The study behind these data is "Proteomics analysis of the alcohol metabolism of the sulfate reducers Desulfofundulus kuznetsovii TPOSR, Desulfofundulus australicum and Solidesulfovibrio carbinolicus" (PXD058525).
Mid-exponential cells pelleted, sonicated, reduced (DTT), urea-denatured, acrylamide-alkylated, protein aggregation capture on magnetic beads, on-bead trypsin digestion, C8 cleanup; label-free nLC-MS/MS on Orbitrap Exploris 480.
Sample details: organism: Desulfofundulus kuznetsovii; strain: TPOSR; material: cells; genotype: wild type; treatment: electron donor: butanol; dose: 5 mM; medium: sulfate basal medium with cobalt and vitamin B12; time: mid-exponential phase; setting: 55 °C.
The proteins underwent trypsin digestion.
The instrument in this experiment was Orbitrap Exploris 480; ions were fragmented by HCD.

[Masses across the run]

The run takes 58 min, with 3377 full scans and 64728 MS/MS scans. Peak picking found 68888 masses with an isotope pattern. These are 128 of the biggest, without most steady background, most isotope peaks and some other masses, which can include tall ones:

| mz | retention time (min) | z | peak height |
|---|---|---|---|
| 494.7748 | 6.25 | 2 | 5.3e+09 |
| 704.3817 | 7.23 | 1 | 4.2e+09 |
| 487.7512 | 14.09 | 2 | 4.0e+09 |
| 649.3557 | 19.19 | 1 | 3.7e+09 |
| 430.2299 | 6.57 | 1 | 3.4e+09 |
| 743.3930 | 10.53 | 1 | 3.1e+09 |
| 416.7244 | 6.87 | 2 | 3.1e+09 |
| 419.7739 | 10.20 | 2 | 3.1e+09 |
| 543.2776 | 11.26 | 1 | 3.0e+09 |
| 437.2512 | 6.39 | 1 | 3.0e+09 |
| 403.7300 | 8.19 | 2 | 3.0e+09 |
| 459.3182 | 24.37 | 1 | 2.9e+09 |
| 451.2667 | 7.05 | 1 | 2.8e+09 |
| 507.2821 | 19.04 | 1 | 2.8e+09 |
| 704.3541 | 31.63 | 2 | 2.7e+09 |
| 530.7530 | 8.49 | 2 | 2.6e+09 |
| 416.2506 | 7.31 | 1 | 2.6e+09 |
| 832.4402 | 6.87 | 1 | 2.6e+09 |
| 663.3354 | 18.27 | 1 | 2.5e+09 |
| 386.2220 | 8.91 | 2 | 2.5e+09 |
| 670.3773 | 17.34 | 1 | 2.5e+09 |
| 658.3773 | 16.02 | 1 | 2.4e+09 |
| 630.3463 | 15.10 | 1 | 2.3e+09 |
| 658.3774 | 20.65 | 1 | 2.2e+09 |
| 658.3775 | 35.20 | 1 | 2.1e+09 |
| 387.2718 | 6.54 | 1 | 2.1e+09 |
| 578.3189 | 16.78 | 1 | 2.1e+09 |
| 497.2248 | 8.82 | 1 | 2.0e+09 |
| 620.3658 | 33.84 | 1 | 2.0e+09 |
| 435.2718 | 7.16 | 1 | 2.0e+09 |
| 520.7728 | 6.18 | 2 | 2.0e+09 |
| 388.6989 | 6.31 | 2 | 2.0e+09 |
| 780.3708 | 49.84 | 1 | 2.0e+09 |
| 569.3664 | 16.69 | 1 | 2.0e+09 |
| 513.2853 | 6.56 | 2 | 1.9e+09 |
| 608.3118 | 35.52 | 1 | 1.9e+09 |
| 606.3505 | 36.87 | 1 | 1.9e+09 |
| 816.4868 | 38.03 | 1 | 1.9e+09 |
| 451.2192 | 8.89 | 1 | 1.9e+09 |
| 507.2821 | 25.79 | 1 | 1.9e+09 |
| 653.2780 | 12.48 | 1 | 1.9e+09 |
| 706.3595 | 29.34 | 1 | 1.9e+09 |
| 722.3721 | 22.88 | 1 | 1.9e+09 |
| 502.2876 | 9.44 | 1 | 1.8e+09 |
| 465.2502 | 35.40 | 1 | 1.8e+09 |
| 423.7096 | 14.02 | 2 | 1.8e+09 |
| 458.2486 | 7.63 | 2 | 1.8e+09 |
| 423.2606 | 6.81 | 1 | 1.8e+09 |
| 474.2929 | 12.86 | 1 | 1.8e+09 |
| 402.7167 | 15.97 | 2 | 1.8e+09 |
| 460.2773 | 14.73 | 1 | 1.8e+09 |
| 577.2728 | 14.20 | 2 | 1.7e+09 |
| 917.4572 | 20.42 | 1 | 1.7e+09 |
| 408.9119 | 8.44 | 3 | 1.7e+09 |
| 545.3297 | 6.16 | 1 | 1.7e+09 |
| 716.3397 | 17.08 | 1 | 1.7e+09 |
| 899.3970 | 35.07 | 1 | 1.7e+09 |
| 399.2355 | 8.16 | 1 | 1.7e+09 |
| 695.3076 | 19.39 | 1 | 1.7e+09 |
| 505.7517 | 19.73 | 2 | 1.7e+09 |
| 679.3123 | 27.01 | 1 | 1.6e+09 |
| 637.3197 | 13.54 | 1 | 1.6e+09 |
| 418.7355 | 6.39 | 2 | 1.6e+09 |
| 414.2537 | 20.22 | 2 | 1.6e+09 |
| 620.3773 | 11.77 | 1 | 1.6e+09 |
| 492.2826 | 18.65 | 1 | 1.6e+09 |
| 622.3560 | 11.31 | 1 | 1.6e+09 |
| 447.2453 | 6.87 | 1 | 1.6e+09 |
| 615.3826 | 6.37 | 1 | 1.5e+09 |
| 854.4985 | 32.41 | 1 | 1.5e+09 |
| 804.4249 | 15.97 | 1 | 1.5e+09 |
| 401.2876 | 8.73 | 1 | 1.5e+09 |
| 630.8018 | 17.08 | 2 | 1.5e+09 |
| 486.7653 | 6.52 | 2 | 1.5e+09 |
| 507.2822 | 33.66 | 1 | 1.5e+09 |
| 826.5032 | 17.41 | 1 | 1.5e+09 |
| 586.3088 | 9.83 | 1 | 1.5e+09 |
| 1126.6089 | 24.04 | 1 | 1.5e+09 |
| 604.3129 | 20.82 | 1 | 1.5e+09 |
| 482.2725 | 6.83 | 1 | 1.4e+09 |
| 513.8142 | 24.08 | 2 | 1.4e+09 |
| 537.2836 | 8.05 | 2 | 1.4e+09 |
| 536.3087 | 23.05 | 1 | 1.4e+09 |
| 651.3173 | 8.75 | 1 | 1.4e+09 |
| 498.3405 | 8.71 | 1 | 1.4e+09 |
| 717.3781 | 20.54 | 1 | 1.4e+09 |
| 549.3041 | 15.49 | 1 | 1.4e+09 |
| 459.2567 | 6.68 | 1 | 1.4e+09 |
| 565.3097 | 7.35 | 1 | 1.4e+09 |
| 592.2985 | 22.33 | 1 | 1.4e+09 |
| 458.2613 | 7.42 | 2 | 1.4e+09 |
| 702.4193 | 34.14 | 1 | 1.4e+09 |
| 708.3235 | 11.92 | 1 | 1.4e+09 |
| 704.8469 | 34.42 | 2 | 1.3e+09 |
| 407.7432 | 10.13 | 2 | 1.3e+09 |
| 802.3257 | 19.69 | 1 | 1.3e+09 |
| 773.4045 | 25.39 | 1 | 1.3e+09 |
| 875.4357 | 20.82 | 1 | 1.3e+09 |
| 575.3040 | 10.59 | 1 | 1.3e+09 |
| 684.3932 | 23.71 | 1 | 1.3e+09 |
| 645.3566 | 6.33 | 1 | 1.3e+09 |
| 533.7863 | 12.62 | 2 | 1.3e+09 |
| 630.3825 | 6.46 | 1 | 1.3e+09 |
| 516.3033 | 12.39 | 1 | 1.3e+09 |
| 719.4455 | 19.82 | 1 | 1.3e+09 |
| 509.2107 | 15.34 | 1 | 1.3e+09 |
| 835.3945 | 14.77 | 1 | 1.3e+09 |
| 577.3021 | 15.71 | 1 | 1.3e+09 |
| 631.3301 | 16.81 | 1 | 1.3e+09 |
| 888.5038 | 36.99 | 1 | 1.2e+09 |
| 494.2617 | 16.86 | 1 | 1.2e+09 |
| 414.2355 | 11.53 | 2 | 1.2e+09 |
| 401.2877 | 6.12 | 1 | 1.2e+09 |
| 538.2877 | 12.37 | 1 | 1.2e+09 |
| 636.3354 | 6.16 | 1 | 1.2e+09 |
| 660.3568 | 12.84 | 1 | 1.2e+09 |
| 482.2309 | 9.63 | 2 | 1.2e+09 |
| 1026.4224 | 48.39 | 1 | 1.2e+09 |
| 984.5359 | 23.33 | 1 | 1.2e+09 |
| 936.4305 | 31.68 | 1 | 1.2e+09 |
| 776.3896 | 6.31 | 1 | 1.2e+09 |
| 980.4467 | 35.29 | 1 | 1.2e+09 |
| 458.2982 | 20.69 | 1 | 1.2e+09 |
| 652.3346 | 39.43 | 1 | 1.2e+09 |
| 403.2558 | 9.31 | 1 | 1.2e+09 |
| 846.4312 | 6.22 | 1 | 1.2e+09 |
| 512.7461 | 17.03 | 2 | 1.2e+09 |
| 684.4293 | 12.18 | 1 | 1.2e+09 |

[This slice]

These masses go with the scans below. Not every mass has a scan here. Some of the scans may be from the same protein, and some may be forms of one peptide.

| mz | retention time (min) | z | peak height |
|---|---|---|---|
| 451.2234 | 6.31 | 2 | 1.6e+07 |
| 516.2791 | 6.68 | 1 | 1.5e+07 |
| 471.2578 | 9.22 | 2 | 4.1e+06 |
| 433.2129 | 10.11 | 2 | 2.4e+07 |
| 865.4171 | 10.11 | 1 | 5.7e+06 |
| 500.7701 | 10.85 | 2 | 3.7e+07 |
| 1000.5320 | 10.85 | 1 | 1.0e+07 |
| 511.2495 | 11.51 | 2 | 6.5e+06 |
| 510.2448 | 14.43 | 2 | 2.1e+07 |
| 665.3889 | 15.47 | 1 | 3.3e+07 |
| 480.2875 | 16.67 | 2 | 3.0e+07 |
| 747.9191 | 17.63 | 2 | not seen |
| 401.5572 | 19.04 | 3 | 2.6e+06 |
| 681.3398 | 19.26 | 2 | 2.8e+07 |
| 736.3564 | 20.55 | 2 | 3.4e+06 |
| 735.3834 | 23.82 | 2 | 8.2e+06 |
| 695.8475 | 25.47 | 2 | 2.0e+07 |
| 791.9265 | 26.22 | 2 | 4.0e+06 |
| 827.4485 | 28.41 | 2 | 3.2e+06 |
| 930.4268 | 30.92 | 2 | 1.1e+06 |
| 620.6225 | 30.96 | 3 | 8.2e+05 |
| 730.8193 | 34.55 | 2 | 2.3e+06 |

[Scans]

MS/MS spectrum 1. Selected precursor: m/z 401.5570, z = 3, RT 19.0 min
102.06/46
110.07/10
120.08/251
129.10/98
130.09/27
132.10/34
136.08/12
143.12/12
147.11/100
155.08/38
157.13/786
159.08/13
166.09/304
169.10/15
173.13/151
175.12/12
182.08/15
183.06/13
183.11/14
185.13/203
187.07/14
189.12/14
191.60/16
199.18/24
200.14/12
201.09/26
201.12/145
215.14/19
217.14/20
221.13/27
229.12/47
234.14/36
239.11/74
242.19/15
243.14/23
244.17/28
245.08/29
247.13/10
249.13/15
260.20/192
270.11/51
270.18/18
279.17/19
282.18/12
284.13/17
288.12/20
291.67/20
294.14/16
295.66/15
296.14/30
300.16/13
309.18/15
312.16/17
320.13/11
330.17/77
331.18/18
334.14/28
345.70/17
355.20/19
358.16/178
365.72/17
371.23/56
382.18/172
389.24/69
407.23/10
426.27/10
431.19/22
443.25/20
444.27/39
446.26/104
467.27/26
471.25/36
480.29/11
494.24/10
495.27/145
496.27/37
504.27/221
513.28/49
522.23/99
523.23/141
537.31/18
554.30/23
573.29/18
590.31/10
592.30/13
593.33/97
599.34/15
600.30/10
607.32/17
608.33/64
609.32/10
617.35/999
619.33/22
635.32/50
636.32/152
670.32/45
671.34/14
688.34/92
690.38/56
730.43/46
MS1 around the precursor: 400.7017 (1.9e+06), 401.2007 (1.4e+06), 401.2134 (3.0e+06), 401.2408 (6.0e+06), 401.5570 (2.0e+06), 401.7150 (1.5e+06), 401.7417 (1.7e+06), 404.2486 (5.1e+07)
Assignments:
102.06: a1
120.08: immonium F
129.10: y1-H2O
130.09: y1-NH3
147.11: y1
191.60: b3-H2O++
242.19: y2-H2O
260.20: y2
300.16: internal-GEI
334.14: internal-FGE
345.70: y6++
371.23: y3-H2O
382.18: b3-H2O
389.24: y3
431.19: internal-PFGE
446.26: y4
480.29: y8++
495.27: b4-H2O
513.28: b4
537.31: y9++
593.33: y5
690.38: y6
Candidate peptides:
1. ENRLPFGEIK | 99%

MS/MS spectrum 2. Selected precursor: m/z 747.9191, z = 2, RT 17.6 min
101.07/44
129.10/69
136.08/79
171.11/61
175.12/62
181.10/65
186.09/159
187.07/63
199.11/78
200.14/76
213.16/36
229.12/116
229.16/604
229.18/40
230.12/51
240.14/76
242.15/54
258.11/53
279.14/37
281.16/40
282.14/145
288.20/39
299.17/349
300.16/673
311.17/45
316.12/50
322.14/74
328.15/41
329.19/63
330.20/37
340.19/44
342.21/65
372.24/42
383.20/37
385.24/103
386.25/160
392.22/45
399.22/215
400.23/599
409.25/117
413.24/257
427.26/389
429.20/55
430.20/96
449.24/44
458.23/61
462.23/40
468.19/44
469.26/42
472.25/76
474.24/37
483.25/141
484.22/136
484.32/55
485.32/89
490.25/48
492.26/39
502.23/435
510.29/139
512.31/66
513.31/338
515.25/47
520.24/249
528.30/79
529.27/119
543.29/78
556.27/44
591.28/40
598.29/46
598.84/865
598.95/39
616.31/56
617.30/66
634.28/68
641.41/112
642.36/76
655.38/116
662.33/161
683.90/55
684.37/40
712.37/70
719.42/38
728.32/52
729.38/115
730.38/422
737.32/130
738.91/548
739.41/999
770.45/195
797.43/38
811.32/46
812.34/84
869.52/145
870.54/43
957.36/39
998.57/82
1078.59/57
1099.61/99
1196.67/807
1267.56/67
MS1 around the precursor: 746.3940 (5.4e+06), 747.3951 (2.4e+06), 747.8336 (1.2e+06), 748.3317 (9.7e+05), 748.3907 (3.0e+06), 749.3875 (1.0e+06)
Assignments:
101.07: a1
171.11: internal-GL
175.12: y1
181.10: internal-PT-H2O
186.09: b2
199.11: internal-PT
281.16: b3-H2O
282.14: b3-NH3
299.17: b3
328.15: internal-PTE
383.20: y4-NH3
400.23: y4
483.25: b9-NH3++
513.31: y5
598.84: y11++
641.41: y6
655.38: y12++
683.90: y13++
738.91: parent-H2O++
739.41: parent-NH3++
770.45: y7
869.52: y8
998.57: y9
1078.59: b10-NH3
1099.61: y10
1196.67: y11
Candidate peptides:
1. QGLPTEVEKIPGAR | 99%

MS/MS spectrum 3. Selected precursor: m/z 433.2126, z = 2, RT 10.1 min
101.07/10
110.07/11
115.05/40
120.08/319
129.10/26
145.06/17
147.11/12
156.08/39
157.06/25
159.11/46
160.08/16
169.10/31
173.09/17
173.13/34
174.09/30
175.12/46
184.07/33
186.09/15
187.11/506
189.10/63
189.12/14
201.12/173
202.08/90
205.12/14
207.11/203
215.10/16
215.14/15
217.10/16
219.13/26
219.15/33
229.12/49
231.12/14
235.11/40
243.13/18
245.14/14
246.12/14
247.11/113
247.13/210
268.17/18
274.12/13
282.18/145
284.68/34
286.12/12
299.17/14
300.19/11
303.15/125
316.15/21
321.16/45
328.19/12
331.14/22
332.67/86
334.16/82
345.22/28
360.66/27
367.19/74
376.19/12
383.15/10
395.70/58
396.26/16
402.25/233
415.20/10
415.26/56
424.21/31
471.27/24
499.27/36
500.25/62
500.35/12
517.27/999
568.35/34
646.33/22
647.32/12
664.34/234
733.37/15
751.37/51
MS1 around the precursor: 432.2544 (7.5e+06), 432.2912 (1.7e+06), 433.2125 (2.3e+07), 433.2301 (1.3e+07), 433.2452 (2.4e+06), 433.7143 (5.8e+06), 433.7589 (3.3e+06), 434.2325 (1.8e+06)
Assignments:
115.05: b2
120.08: immonium F
145.06: internal-GS
174.09: a3
175.12: y1
184.07: b3-H2O
202.08: b3
207.11: internal-SF-CO
217.10: internal-SF-H2O
235.11: internal-SF
331.14: b4-H2O
332.67: y6++
345.22: y3
367.19: y7-H2O++
376.19: y7++
395.70: y8-H2O++
402.25: y4
424.21: parent-H2O++
499.27: y5-H2O
500.25: y5-NH3
517.27: y5
646.33: y6-H2O
647.32: y6-NH3
664.34: y6
751.37: y7
Candidate peptides:
1. GGSFDGGIR | 99%

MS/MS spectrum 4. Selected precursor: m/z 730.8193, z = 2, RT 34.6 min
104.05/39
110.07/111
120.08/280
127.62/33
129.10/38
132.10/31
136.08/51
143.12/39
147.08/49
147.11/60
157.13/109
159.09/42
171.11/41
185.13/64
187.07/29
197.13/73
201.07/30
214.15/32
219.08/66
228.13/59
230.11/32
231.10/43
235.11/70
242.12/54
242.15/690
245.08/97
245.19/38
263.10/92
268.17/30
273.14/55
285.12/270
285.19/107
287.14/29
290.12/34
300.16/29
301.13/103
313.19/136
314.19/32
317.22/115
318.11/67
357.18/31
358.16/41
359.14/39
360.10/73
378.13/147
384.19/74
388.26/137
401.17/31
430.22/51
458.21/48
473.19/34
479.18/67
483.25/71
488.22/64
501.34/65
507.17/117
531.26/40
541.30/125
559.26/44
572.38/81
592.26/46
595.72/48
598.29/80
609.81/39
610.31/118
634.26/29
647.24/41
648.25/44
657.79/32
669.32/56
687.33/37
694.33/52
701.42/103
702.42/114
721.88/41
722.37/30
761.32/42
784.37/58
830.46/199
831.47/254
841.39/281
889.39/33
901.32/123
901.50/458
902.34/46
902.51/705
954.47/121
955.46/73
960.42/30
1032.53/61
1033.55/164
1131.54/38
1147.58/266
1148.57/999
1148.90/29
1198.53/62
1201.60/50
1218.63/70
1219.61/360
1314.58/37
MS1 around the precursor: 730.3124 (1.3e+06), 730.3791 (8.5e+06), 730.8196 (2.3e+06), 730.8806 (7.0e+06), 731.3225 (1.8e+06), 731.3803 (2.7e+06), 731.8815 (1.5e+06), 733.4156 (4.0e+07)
Assignments:
110.07: immonium H
120.08: immonium F
159.09: immonium W
235.11: a2
263.10: b2
285.12: y2
378.13: b3
384.19: y3
479.18: a4
483.25: y4
507.17: b4
598.29: y5
784.37: y6
841.39: y7
954.47: y8
1198.53: y10
Candidate peptides:
1. FDDELGWDVVHE | 99%

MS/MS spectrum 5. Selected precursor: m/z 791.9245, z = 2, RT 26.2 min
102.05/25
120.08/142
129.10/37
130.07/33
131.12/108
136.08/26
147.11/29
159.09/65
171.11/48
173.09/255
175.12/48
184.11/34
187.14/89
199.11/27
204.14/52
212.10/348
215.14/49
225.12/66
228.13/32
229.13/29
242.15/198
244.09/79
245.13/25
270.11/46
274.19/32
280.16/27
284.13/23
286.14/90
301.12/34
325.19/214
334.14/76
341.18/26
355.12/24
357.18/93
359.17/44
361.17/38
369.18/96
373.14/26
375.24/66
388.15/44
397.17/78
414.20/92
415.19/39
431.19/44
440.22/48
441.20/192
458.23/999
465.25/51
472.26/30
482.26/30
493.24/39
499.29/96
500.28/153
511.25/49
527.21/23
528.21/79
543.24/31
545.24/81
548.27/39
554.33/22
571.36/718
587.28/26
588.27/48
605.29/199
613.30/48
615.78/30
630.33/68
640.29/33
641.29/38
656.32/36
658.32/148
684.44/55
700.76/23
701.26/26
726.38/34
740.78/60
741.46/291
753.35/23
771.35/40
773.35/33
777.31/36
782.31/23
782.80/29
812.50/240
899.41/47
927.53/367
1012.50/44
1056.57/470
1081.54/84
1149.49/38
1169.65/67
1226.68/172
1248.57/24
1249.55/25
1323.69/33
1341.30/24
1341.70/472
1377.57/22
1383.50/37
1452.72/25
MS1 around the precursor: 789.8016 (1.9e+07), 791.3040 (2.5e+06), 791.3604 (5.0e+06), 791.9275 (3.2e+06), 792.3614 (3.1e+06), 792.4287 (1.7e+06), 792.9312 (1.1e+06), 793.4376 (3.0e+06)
Assignments:
102.05: immonium E
171.11: internal-GL
175.12: y1
225.12: b2-NH3
242.15: b2
244.09: internal-QD
274.19: y2
286.14: internal-DGL
301.12: internal-QDG
357.18: b3
373.14: internal-EDAG
375.24: y3
397.17: b4-NH3
414.20: b4
415.19: internal-DGLE
554.33: y5-NH3
571.36: y5
656.32: b6
684.44: y6
726.38: y14-H2O++
741.46: y7
771.35: b7
812.50: y8
899.41: b9
927.53: y9
1012.50: b10
1056.57: y10
1169.65: y11
1226.68: y12
1323.69: y13-H2O
1341.70: y13
Candidate peptides:
1. LQDGLEDAGIPVTVR | 99%

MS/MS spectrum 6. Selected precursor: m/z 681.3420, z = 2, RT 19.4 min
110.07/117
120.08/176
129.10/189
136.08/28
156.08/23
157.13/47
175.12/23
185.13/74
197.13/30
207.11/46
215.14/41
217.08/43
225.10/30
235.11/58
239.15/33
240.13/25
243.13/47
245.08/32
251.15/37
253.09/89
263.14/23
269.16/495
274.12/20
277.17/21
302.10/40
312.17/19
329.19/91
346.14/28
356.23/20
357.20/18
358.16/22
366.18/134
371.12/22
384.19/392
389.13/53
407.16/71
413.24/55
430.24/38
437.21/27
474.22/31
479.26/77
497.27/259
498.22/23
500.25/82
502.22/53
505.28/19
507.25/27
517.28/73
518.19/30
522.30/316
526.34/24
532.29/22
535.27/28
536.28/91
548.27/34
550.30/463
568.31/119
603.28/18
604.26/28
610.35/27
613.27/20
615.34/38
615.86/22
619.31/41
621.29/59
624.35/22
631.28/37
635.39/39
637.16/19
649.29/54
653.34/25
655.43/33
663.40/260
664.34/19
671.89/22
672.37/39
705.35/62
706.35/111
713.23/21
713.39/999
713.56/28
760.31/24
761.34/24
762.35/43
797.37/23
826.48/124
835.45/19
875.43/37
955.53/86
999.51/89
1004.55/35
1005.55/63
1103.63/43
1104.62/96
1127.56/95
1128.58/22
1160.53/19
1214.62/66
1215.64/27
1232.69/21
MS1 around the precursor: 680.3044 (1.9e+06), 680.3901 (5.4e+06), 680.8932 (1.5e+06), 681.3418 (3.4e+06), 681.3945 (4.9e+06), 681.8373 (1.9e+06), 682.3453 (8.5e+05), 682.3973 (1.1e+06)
Assignments:
120.08: immonium F
175.12: y1
207.11: a2
235.11: b2
274.12: b3-H2O
302.10: internal-GDE
312.17: y3-NH3
329.19: y3
357.20: y7++
358.16: internal-DEL
389.13: internal-SGDE
407.16: b4
430.24: y4
500.25: y5-NH3
517.28: y5
518.19: b5-H2O
621.29: a6
631.28: b6-H2O
649.29: b6
713.39: y7
826.48: y8
955.53: y9
1127.56: y11
1214.62: y12
Candidate peptides:
1. FSGDELPVSTPGR | 99%

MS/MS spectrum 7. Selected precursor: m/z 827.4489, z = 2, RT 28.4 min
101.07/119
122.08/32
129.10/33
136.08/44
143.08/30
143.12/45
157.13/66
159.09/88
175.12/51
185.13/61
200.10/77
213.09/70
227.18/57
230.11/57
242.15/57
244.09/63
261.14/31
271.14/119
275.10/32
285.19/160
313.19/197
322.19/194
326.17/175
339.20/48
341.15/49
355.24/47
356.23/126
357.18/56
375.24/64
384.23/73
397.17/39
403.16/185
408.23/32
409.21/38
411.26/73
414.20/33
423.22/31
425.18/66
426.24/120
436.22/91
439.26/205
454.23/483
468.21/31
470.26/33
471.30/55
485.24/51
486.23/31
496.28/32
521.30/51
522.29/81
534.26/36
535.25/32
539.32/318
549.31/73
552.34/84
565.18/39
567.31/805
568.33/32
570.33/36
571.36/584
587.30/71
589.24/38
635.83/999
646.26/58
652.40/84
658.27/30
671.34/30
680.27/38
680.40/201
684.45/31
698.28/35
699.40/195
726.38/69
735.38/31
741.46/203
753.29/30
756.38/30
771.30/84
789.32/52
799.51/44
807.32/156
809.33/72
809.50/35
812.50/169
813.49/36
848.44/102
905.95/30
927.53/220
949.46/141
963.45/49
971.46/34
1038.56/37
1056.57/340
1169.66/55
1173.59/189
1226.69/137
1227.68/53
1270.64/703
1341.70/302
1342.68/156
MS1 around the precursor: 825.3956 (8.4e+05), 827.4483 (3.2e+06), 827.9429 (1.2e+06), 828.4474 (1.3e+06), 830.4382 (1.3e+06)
Compared with scan 5, this peptide measures about 71.05 Da heavier. Shared peaks include that scan's y5, y6, y7, y8, y9, y10, y11 and y13. Shifted by that mass: scan 5's b4 to 485.24 (b5 here).
Assignments:
101.07: immonium Q
157.13: a2
175.12: y1
185.13: b2
242.15: internal-AGI
244.09: internal-DAG
285.19: a3
313.19: b3
339.20: internal-AGIP
357.18: internal-LQD
375.24: y3
411.26: internal-IPVT
414.20: internal-LQDG
468.21: b5-NH3
485.24: b5
571.36: y5
684.45: y6
726.38: y14-H2O++
741.46: y7
812.50: y8
927.53: y9
1038.56: y10-H2O
1056.57: y10
1169.66: y11
1341.70: y13
Candidate peptides:
1. ALQDGLEDAGIPVTVR | 99%

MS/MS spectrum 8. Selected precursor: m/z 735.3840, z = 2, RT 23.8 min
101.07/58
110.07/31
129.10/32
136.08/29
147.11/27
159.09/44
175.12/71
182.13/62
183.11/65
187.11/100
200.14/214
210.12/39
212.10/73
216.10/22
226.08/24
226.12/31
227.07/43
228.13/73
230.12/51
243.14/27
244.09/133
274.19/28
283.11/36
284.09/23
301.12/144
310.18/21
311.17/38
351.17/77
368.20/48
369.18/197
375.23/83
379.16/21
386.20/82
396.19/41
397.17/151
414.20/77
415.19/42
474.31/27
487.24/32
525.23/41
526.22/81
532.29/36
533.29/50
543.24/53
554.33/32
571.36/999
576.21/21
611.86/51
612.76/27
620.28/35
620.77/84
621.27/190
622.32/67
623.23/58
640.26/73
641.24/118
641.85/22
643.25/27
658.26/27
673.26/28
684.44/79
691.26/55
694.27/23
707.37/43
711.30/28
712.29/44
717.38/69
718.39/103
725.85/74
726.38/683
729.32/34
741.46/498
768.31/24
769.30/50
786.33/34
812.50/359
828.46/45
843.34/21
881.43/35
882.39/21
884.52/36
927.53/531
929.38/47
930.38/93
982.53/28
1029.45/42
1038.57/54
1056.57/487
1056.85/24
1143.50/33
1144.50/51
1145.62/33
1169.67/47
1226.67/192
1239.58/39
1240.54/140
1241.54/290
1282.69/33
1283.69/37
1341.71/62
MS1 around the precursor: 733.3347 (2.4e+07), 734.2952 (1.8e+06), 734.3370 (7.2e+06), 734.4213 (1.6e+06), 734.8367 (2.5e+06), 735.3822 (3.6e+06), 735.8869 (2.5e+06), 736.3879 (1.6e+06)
Against scan 5, this peptide measures about 113.08 Da lighter. The peaks in common include that scan's y6, y7, y8, y9, y10, y11, y12 and y13. Shifted by that mass: scan 5's b3 to 244.09 (b2 here), b4 to 301.12 (b3 here), b6 to 543.24 (b5 here), b7 to 658.26 (b6 here), b9 to 786.33 (b8 here).
Assignments:
101.07: a1
175.12: y1
216.10: a2
226.08: b2-H2O
227.07: b2-NH3
243.14: internal-LE
244.09: b2
274.19: y2
283.11: b3-H2O
284.09: b3-NH3
301.12: b3
375.23: y3
386.20: a4
396.19: b4-H2O
397.17: b4-NH3
414.20: b4
474.31: y4
525.23: b5-H2O
526.22: b5-NH3
543.24: b5
554.33: y5-NH3
571.36: y5
640.26: b6-H2O
641.24: b6-NH3
658.26: b6
684.44: y6
711.30: b7-H2O
712.29: b7-NH3
726.38: parent-H2O++
729.32: b7
741.46: y7
768.31: b8-H2O
769.30: b8-NH3
786.33: b8
812.50: y8
882.39: b9-NH3
927.53: y9
1038.57: y10-H2O
1056.57: y10
1169.67: y11
1226.67: y12
1341.71: y13
Candidate peptides:
1. QDGLEDAGIPVTVR | 99%

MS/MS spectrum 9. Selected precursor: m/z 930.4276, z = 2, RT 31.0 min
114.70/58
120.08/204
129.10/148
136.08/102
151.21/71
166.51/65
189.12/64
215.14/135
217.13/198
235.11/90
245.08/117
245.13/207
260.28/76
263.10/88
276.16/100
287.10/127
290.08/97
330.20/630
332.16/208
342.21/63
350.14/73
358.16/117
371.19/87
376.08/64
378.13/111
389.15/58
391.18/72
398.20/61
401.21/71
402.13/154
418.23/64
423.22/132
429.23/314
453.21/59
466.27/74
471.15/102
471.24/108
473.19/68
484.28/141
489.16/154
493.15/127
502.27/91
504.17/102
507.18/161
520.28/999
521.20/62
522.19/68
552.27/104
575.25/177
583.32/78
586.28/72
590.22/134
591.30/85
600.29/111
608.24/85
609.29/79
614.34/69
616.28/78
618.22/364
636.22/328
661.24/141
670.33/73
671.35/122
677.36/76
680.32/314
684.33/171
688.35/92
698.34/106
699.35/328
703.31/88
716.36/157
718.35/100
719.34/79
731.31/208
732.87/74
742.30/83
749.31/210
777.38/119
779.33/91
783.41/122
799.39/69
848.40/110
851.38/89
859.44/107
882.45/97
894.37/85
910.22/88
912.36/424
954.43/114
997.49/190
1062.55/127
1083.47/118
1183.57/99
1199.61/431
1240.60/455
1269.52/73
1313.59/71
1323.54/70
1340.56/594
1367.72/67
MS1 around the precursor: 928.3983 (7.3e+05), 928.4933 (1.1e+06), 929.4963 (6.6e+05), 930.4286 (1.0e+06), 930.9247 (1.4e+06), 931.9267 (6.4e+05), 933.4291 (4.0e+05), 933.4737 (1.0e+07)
Relative to scan 4, the neutral mass is about 399.22 Da heavier. Shared peaks include scan 4's b2, b3 and b4. Shifted by that mass: scan 4's y2 to 684.33 (y6 here), y3 to 783.41 (y7 here), y4 to 882.45 (y8 here), y5 to 997.49 (y9 here), y6 to 1183.57 (y10 here).
Assignments:
120.08: immonium F
129.10: y1-H2O
235.11: a2
263.10: b2
350.14: a3
378.13: b3
401.21: y4-NH3
418.23: y4
489.16: b4-H2O
507.18: b4
677.36: y12++
684.33: y6
732.87: y13-H2O++
783.41: y7
799.39: y14++
882.45: y8
997.49: y9
1183.57: y10
1240.60: y11
1313.59: b11
Candidate peptides:
1. FDDELGWDVVHEEAAK | 99%

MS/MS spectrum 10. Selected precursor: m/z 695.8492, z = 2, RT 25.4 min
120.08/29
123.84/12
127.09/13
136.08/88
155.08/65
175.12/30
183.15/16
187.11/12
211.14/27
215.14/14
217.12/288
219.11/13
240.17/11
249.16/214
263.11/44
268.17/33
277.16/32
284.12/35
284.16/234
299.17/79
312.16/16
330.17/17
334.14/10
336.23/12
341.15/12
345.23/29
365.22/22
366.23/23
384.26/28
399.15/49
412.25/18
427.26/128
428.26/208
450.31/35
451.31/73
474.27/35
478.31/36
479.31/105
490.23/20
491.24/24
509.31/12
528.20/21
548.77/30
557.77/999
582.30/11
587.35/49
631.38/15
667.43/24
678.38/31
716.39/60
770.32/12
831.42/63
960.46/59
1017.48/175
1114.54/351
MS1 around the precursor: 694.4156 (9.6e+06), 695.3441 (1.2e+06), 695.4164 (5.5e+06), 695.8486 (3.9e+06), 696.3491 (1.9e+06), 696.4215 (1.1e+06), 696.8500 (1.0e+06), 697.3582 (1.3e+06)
Assignments:
127.09: internal-PG-CO
136.08: immonium Y
155.08: internal-PG
175.12: y1
183.15: internal-IP-CO
211.14: internal-IP
249.16: a2
268.17: internal-IPG
277.16: b2
284.12: internal-PGE
345.23: y3
399.15: internal-PGED
474.27: y4
528.20: internal-PGEDE
548.77: y10-H2O++
557.77: y10++
587.35: y5
716.39: y6
831.42: y7
960.46: y8
1017.48: y9
1114.54: y10
Candidate peptides:
1. YIPGEDELEAVR | 99%

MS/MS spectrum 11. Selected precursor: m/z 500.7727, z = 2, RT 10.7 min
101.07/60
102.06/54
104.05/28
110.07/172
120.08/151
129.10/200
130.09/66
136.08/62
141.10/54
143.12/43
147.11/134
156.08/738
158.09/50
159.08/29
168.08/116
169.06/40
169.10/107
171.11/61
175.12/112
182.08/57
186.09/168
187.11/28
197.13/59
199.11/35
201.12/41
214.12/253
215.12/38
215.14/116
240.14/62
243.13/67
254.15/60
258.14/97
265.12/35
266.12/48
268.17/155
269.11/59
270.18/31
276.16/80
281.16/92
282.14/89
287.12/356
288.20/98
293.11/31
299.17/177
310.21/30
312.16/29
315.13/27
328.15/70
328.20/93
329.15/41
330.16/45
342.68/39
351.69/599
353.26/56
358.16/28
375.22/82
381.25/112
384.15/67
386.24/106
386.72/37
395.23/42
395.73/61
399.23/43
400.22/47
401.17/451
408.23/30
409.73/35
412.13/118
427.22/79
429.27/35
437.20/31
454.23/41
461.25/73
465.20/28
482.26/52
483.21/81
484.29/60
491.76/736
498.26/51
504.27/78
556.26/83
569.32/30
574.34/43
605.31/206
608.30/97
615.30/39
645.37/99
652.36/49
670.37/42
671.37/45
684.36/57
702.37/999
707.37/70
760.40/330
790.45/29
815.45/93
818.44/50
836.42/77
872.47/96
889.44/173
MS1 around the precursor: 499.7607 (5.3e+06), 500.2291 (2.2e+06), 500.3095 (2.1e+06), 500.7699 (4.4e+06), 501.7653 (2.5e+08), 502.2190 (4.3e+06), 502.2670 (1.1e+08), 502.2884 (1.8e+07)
Relative to scan 2, this peptide measures about 494.29 Da lighter. The peaks in common include that scan's b2 and b3. Shifted by that mass: that scan's y6 to 147.11 (y1 here), y7 to 276.16 (y2 here), y8 to 375.22 (y3 here), y9 to 504.27 (y4 here), y10 to 605.31 (y5 here).
Assignments:
101.07: a1
102.06: immonium E
129.10: y1-H2O
130.09: y1-NH3
143.12: internal-GL-CO
147.11: y1
158.09: a2
168.08: b2-H2O
169.06: b2-NH3
171.11: internal-GL
186.09: b2
199.11: internal-PT
258.14: y2-H2O
268.17: internal-GLP
276.16: y2
281.16: b3-H2O
282.14: b3-NH3
299.17: b3
328.15: internal-PTE
342.68: y6-H2O++
351.69: y6++
358.16: internal-EVE
375.22: y3
399.23: y7-H2O++
408.23: y7++
427.22: internal-PTEV
491.76: parent-H2O++
504.27: y4
556.26: internal-PTEVE
605.31: y5
608.30: b6-H2O
684.36: y6-H2O
702.37: y6
707.37: b7-H2O
815.45: y7
836.42: b8-H2O
872.47: y8
Candidate peptides:
1. QGLPTEVEK | 99%

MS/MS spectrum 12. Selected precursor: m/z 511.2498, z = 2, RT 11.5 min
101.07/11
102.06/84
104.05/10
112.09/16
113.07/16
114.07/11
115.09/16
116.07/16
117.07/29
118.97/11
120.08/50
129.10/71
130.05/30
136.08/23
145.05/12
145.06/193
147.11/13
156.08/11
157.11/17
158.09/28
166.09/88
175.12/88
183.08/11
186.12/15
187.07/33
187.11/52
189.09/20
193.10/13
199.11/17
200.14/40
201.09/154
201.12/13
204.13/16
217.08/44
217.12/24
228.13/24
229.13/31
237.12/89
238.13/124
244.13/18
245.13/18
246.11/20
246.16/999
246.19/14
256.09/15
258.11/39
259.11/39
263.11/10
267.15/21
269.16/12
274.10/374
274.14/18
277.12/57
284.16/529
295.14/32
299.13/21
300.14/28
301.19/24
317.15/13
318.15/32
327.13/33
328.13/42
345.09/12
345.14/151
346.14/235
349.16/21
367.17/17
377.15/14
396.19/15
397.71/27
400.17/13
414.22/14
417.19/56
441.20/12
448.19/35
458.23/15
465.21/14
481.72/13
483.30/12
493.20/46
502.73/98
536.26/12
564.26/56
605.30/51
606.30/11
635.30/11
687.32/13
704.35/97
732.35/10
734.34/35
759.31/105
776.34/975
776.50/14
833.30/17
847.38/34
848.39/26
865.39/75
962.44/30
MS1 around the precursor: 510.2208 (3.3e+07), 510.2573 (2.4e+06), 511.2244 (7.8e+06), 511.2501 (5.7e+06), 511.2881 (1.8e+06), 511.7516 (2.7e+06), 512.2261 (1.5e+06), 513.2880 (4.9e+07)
Assignments:
102.06: immonium E
104.05: immonium M
112.09: immonium R-NH3
120.08: immonium F
157.11: y1-H2O
158.09: y1-NH3
175.12: y1
187.07: internal-DA
229.13: y2-NH3
246.16: y2
277.12: internal-EF
400.17: b3-NH3
417.19: b3
441.20: y4-NH3
458.23: y4
502.73: parent-NH3++
564.26: b4
605.30: y5
734.34: y6
759.31: b6-NH3
776.34: b6
847.38: b7
865.39: y7
Candidate peptides:
1. RMEFPDAR | 99%

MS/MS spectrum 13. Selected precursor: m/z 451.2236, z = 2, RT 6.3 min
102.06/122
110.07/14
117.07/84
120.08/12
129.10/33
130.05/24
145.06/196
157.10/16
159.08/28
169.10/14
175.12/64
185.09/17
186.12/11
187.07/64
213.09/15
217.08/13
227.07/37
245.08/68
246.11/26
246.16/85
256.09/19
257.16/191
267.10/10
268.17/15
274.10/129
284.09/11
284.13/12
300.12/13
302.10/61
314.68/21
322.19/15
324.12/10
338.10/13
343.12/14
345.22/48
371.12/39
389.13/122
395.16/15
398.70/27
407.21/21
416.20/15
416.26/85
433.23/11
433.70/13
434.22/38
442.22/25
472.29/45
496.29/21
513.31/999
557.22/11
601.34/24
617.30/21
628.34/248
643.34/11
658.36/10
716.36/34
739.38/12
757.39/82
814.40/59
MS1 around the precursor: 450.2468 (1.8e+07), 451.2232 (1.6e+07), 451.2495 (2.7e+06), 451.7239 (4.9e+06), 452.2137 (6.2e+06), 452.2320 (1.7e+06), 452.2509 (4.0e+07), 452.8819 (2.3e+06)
Assignments:
102.06: immonium E
117.07: a2
145.06: b2
159.08: internal-GE-CO
169.10: internal-PA
175.12: y1
185.09: internal-DP-CO
187.07: internal-GE
213.09: internal-DP
217.08: internal-ED-CO
227.07: internal-ED-H2O
245.08: internal-ED
246.11: a3
246.16: y2
256.09: b3-H2O
257.16: y5++
268.17: internal-PAV
274.10: b3
284.09: internal-GED-H2O
284.13: internal-DPA
302.10: internal-GED
314.68: y6++
345.22: y3
371.12: b4-H2O
389.13: b4
398.70: y8-H2O++
416.26: y4
442.22: parent-H2O++
496.29: y5-NH3
513.31: y5
557.22: b6
628.34: y6
739.38: y7-H2O
757.39: y7
814.40: y8
Candidate peptides:
1. SGEDPAVAR | 99%

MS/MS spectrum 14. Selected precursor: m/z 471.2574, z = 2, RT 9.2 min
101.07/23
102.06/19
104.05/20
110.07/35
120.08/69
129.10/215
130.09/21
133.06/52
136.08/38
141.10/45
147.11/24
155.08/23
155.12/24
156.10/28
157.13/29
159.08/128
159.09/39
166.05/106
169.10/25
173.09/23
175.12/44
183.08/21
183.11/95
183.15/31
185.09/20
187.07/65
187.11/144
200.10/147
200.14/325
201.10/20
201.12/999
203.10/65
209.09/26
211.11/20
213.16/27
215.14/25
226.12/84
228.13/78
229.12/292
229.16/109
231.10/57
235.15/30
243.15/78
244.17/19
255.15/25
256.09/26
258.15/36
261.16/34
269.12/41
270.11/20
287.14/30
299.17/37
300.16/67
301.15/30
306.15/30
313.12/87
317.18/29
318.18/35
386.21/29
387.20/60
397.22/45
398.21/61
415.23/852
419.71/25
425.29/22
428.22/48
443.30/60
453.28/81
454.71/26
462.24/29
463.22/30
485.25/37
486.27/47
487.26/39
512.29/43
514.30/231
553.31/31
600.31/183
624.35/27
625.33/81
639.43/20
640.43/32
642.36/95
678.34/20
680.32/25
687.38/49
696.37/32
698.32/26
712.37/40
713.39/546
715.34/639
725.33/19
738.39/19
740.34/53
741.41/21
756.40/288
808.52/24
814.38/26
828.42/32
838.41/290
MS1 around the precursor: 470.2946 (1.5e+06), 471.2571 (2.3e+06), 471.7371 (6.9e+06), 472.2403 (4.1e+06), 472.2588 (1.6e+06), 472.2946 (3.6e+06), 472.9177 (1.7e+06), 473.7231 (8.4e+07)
Assignments:
101.07: immonium Q
129.10: y1-H2O
130.09: y1-NH3
147.11: y1
155.08: internal-PG
200.10: internal-AQ
200.14: internal-QV-CO
201.12: a2
211.11: b2-H2O
228.13: internal-QV
229.12: b2
243.15: y2-H2O
261.16: y2
269.12: internal-PGN
299.17: internal-AQV
300.16: b3
301.15: y3-NH3
318.18: y3
397.22: y4-H2O
398.21: y4-NH3
415.23: y4
428.22: b4
514.30: y5
625.33: y6-NH3
642.36: y6
696.37: y7-NH3
713.39: y7
Candidate peptides:
1. DIAQVPGNK | 98%

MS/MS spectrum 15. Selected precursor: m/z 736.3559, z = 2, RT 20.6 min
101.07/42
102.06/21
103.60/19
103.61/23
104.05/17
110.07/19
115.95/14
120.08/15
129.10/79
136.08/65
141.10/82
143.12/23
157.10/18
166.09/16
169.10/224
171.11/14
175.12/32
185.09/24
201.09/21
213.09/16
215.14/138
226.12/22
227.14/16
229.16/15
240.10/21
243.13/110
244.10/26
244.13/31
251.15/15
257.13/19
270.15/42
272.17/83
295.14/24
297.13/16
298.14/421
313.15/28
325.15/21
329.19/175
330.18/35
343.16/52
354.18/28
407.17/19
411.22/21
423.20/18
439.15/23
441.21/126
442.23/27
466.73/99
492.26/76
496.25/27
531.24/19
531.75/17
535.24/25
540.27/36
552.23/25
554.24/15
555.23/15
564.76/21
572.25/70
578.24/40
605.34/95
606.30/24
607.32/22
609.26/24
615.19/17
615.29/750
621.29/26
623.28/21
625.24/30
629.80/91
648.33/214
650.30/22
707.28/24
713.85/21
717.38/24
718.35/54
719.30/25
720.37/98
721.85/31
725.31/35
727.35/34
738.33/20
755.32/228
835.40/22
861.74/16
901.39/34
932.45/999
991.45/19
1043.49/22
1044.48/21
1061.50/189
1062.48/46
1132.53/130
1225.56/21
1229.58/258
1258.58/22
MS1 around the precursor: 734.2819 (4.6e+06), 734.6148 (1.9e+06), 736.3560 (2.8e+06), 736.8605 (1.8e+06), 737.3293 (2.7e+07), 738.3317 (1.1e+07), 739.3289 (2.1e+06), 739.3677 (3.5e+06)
Assignments:
102.06: immonium E
136.08: immonium Y
141.10: internal-PA-CO
169.10: internal-PA
175.12: y1
185.09: internal-PD-CO
201.09: internal-AE
213.09: internal-PD
215.14: a2
243.13: b2
298.14: internal-EPA
329.19: y3
411.22: b4
466.73: y8++
492.26: y4
540.27: b5
605.34: y5
615.29: y11++
625.24: internal-PAEPDD
720.37: y6
727.35: parent-H2O++
835.40: y7
932.45: y8
1043.49: y9-H2O
1061.50: y9
1132.53: y10
1229.58: y11
Candidate peptides:
1. LEPAEPDDLYPGR | 98%

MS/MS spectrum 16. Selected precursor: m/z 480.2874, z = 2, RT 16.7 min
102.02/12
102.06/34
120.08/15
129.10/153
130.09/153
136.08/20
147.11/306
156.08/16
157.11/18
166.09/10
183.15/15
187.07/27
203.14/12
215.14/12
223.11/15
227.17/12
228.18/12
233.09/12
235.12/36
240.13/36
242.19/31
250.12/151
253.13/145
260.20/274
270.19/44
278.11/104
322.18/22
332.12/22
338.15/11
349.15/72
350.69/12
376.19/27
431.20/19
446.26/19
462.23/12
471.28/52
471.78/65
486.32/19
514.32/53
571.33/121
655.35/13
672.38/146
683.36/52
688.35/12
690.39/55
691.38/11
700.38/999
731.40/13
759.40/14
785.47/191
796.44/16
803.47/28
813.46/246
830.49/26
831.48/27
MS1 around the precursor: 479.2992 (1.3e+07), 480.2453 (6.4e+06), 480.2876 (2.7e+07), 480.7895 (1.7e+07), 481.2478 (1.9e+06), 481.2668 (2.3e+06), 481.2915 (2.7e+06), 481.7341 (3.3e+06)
Relative to scan 1, the neutral mass is about 243.09 Da lighter. The peaks in common include scan 1's y1, y2, y4 and y6. Moved by the same mass: scan 1's b4 to 270.19 (b2 here).
Assignments:
102.06: immonium E
120.08: immonium F
129.10: y1-H2O
130.09: y1-NH3
147.11: y1
187.07: internal-GE
260.20: y2
270.19: b2
350.69: b6++
431.20: internal-PFGE
446.26: y4
471.28: parent-H2O++
471.78: parent-NH3++
486.32: a4
514.32: b4
571.33: b5
672.38: a6
683.36: b6-NH3
690.39: y6
700.38: b6
785.47: a7
796.44: b7-NH3
803.47: y7
813.46: b7
Candidate peptides:
1. RLPFGEIK | 99%

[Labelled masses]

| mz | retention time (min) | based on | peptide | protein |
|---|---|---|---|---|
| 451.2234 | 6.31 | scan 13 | SGEDPAVAR | glyS |
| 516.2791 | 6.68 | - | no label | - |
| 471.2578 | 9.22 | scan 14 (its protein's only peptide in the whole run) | DIAQVPGNK | Tetratricopeptide repeat-containing protein (A0A1M4VGU5) (rests on one peptide) |
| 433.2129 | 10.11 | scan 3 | GGSFDGGIR | dapB |
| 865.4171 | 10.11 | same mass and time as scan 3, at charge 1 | GGSFDGGIR | dapB |
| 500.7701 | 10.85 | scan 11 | QGLPTEVEK | dapB |
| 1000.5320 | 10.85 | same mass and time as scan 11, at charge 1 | QGLPTEVEK | dapB |
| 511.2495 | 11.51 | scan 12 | RMEFPDAR | tRNA pseudouridine13 synthase (A0A1M6APX2) |
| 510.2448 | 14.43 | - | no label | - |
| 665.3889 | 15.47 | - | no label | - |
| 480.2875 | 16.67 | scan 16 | RLPFGEIK | glyS |
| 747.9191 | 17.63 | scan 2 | QGLPTEVEKIPGAR | dapB |
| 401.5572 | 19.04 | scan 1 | ENRLPFGEIK | glyS |
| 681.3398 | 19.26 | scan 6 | FSGDELPVSTPGR | glyS |
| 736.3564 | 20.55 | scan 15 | LEPAEPDDLYPGR | tRNA pseudouridine13 synthase (A0A1M6APX2) |
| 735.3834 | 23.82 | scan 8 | QDGLEDAGIPVTVR | Flavorubredoxin (A0A1M6G5M6) |
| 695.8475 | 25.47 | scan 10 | YIPGEDELEAVR | Flavorubredoxin (A0A1M6G5M6) |
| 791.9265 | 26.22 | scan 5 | LQDGLEDAGIPVTVR | Flavorubredoxin (A0A1M6G5M6) |
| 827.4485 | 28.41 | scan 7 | ALQDGLEDAGIPVTVR | Flavorubredoxin (A0A1M6G5M6) |
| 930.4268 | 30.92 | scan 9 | FDDELGWDVVHEEAAK | Flavorubredoxin (A0A1M6G5M6) |
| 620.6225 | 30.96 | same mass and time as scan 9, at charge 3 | FDDELGWDVVHEEAAK | Flavorubredoxin (A0A1M6G5M6) |
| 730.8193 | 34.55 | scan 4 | FDDELGWDVVHE | Flavorubredoxin (A0A1M6G5M6) |

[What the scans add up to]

- Scans 1, 6, 13 and 16: 4 peptides of Glycine--tRNA ligase beta subunit (glyS, A0A1M6A5V4, Desulfofundulus thermosubterraneus). These scans cover residues 37-46, 422-430 and 440-452 of its 701 residues.
- Scans 2, 3 and 11: 3 peptides of 4-hydroxy-tetrahydrodipicolinate reductase (dapB, A0A1M6B6A5, Desulfofundulus thermosubterraneus). These scans cover residues 169-191 of its 254 residues.
- Scans 4, 5, 7, 8, 9 and 10: 6 peptides of Flavorubredoxin (SAMN02745219_01640, A0A1M6G5M6, Desulfofundulus thermosubterraneus). These scans cover residues 175-190, 266-281 and 369-380 of its 390 residues.
- Scans 12 and 15: 2 peptides of tRNA pseudouridine13 synthase (SAMN02745219_00232, A0A1M6APX2, Desulfofundulus thermosubterraneus). These scans cover residues 297-304 and 349-361 of its 386 residues.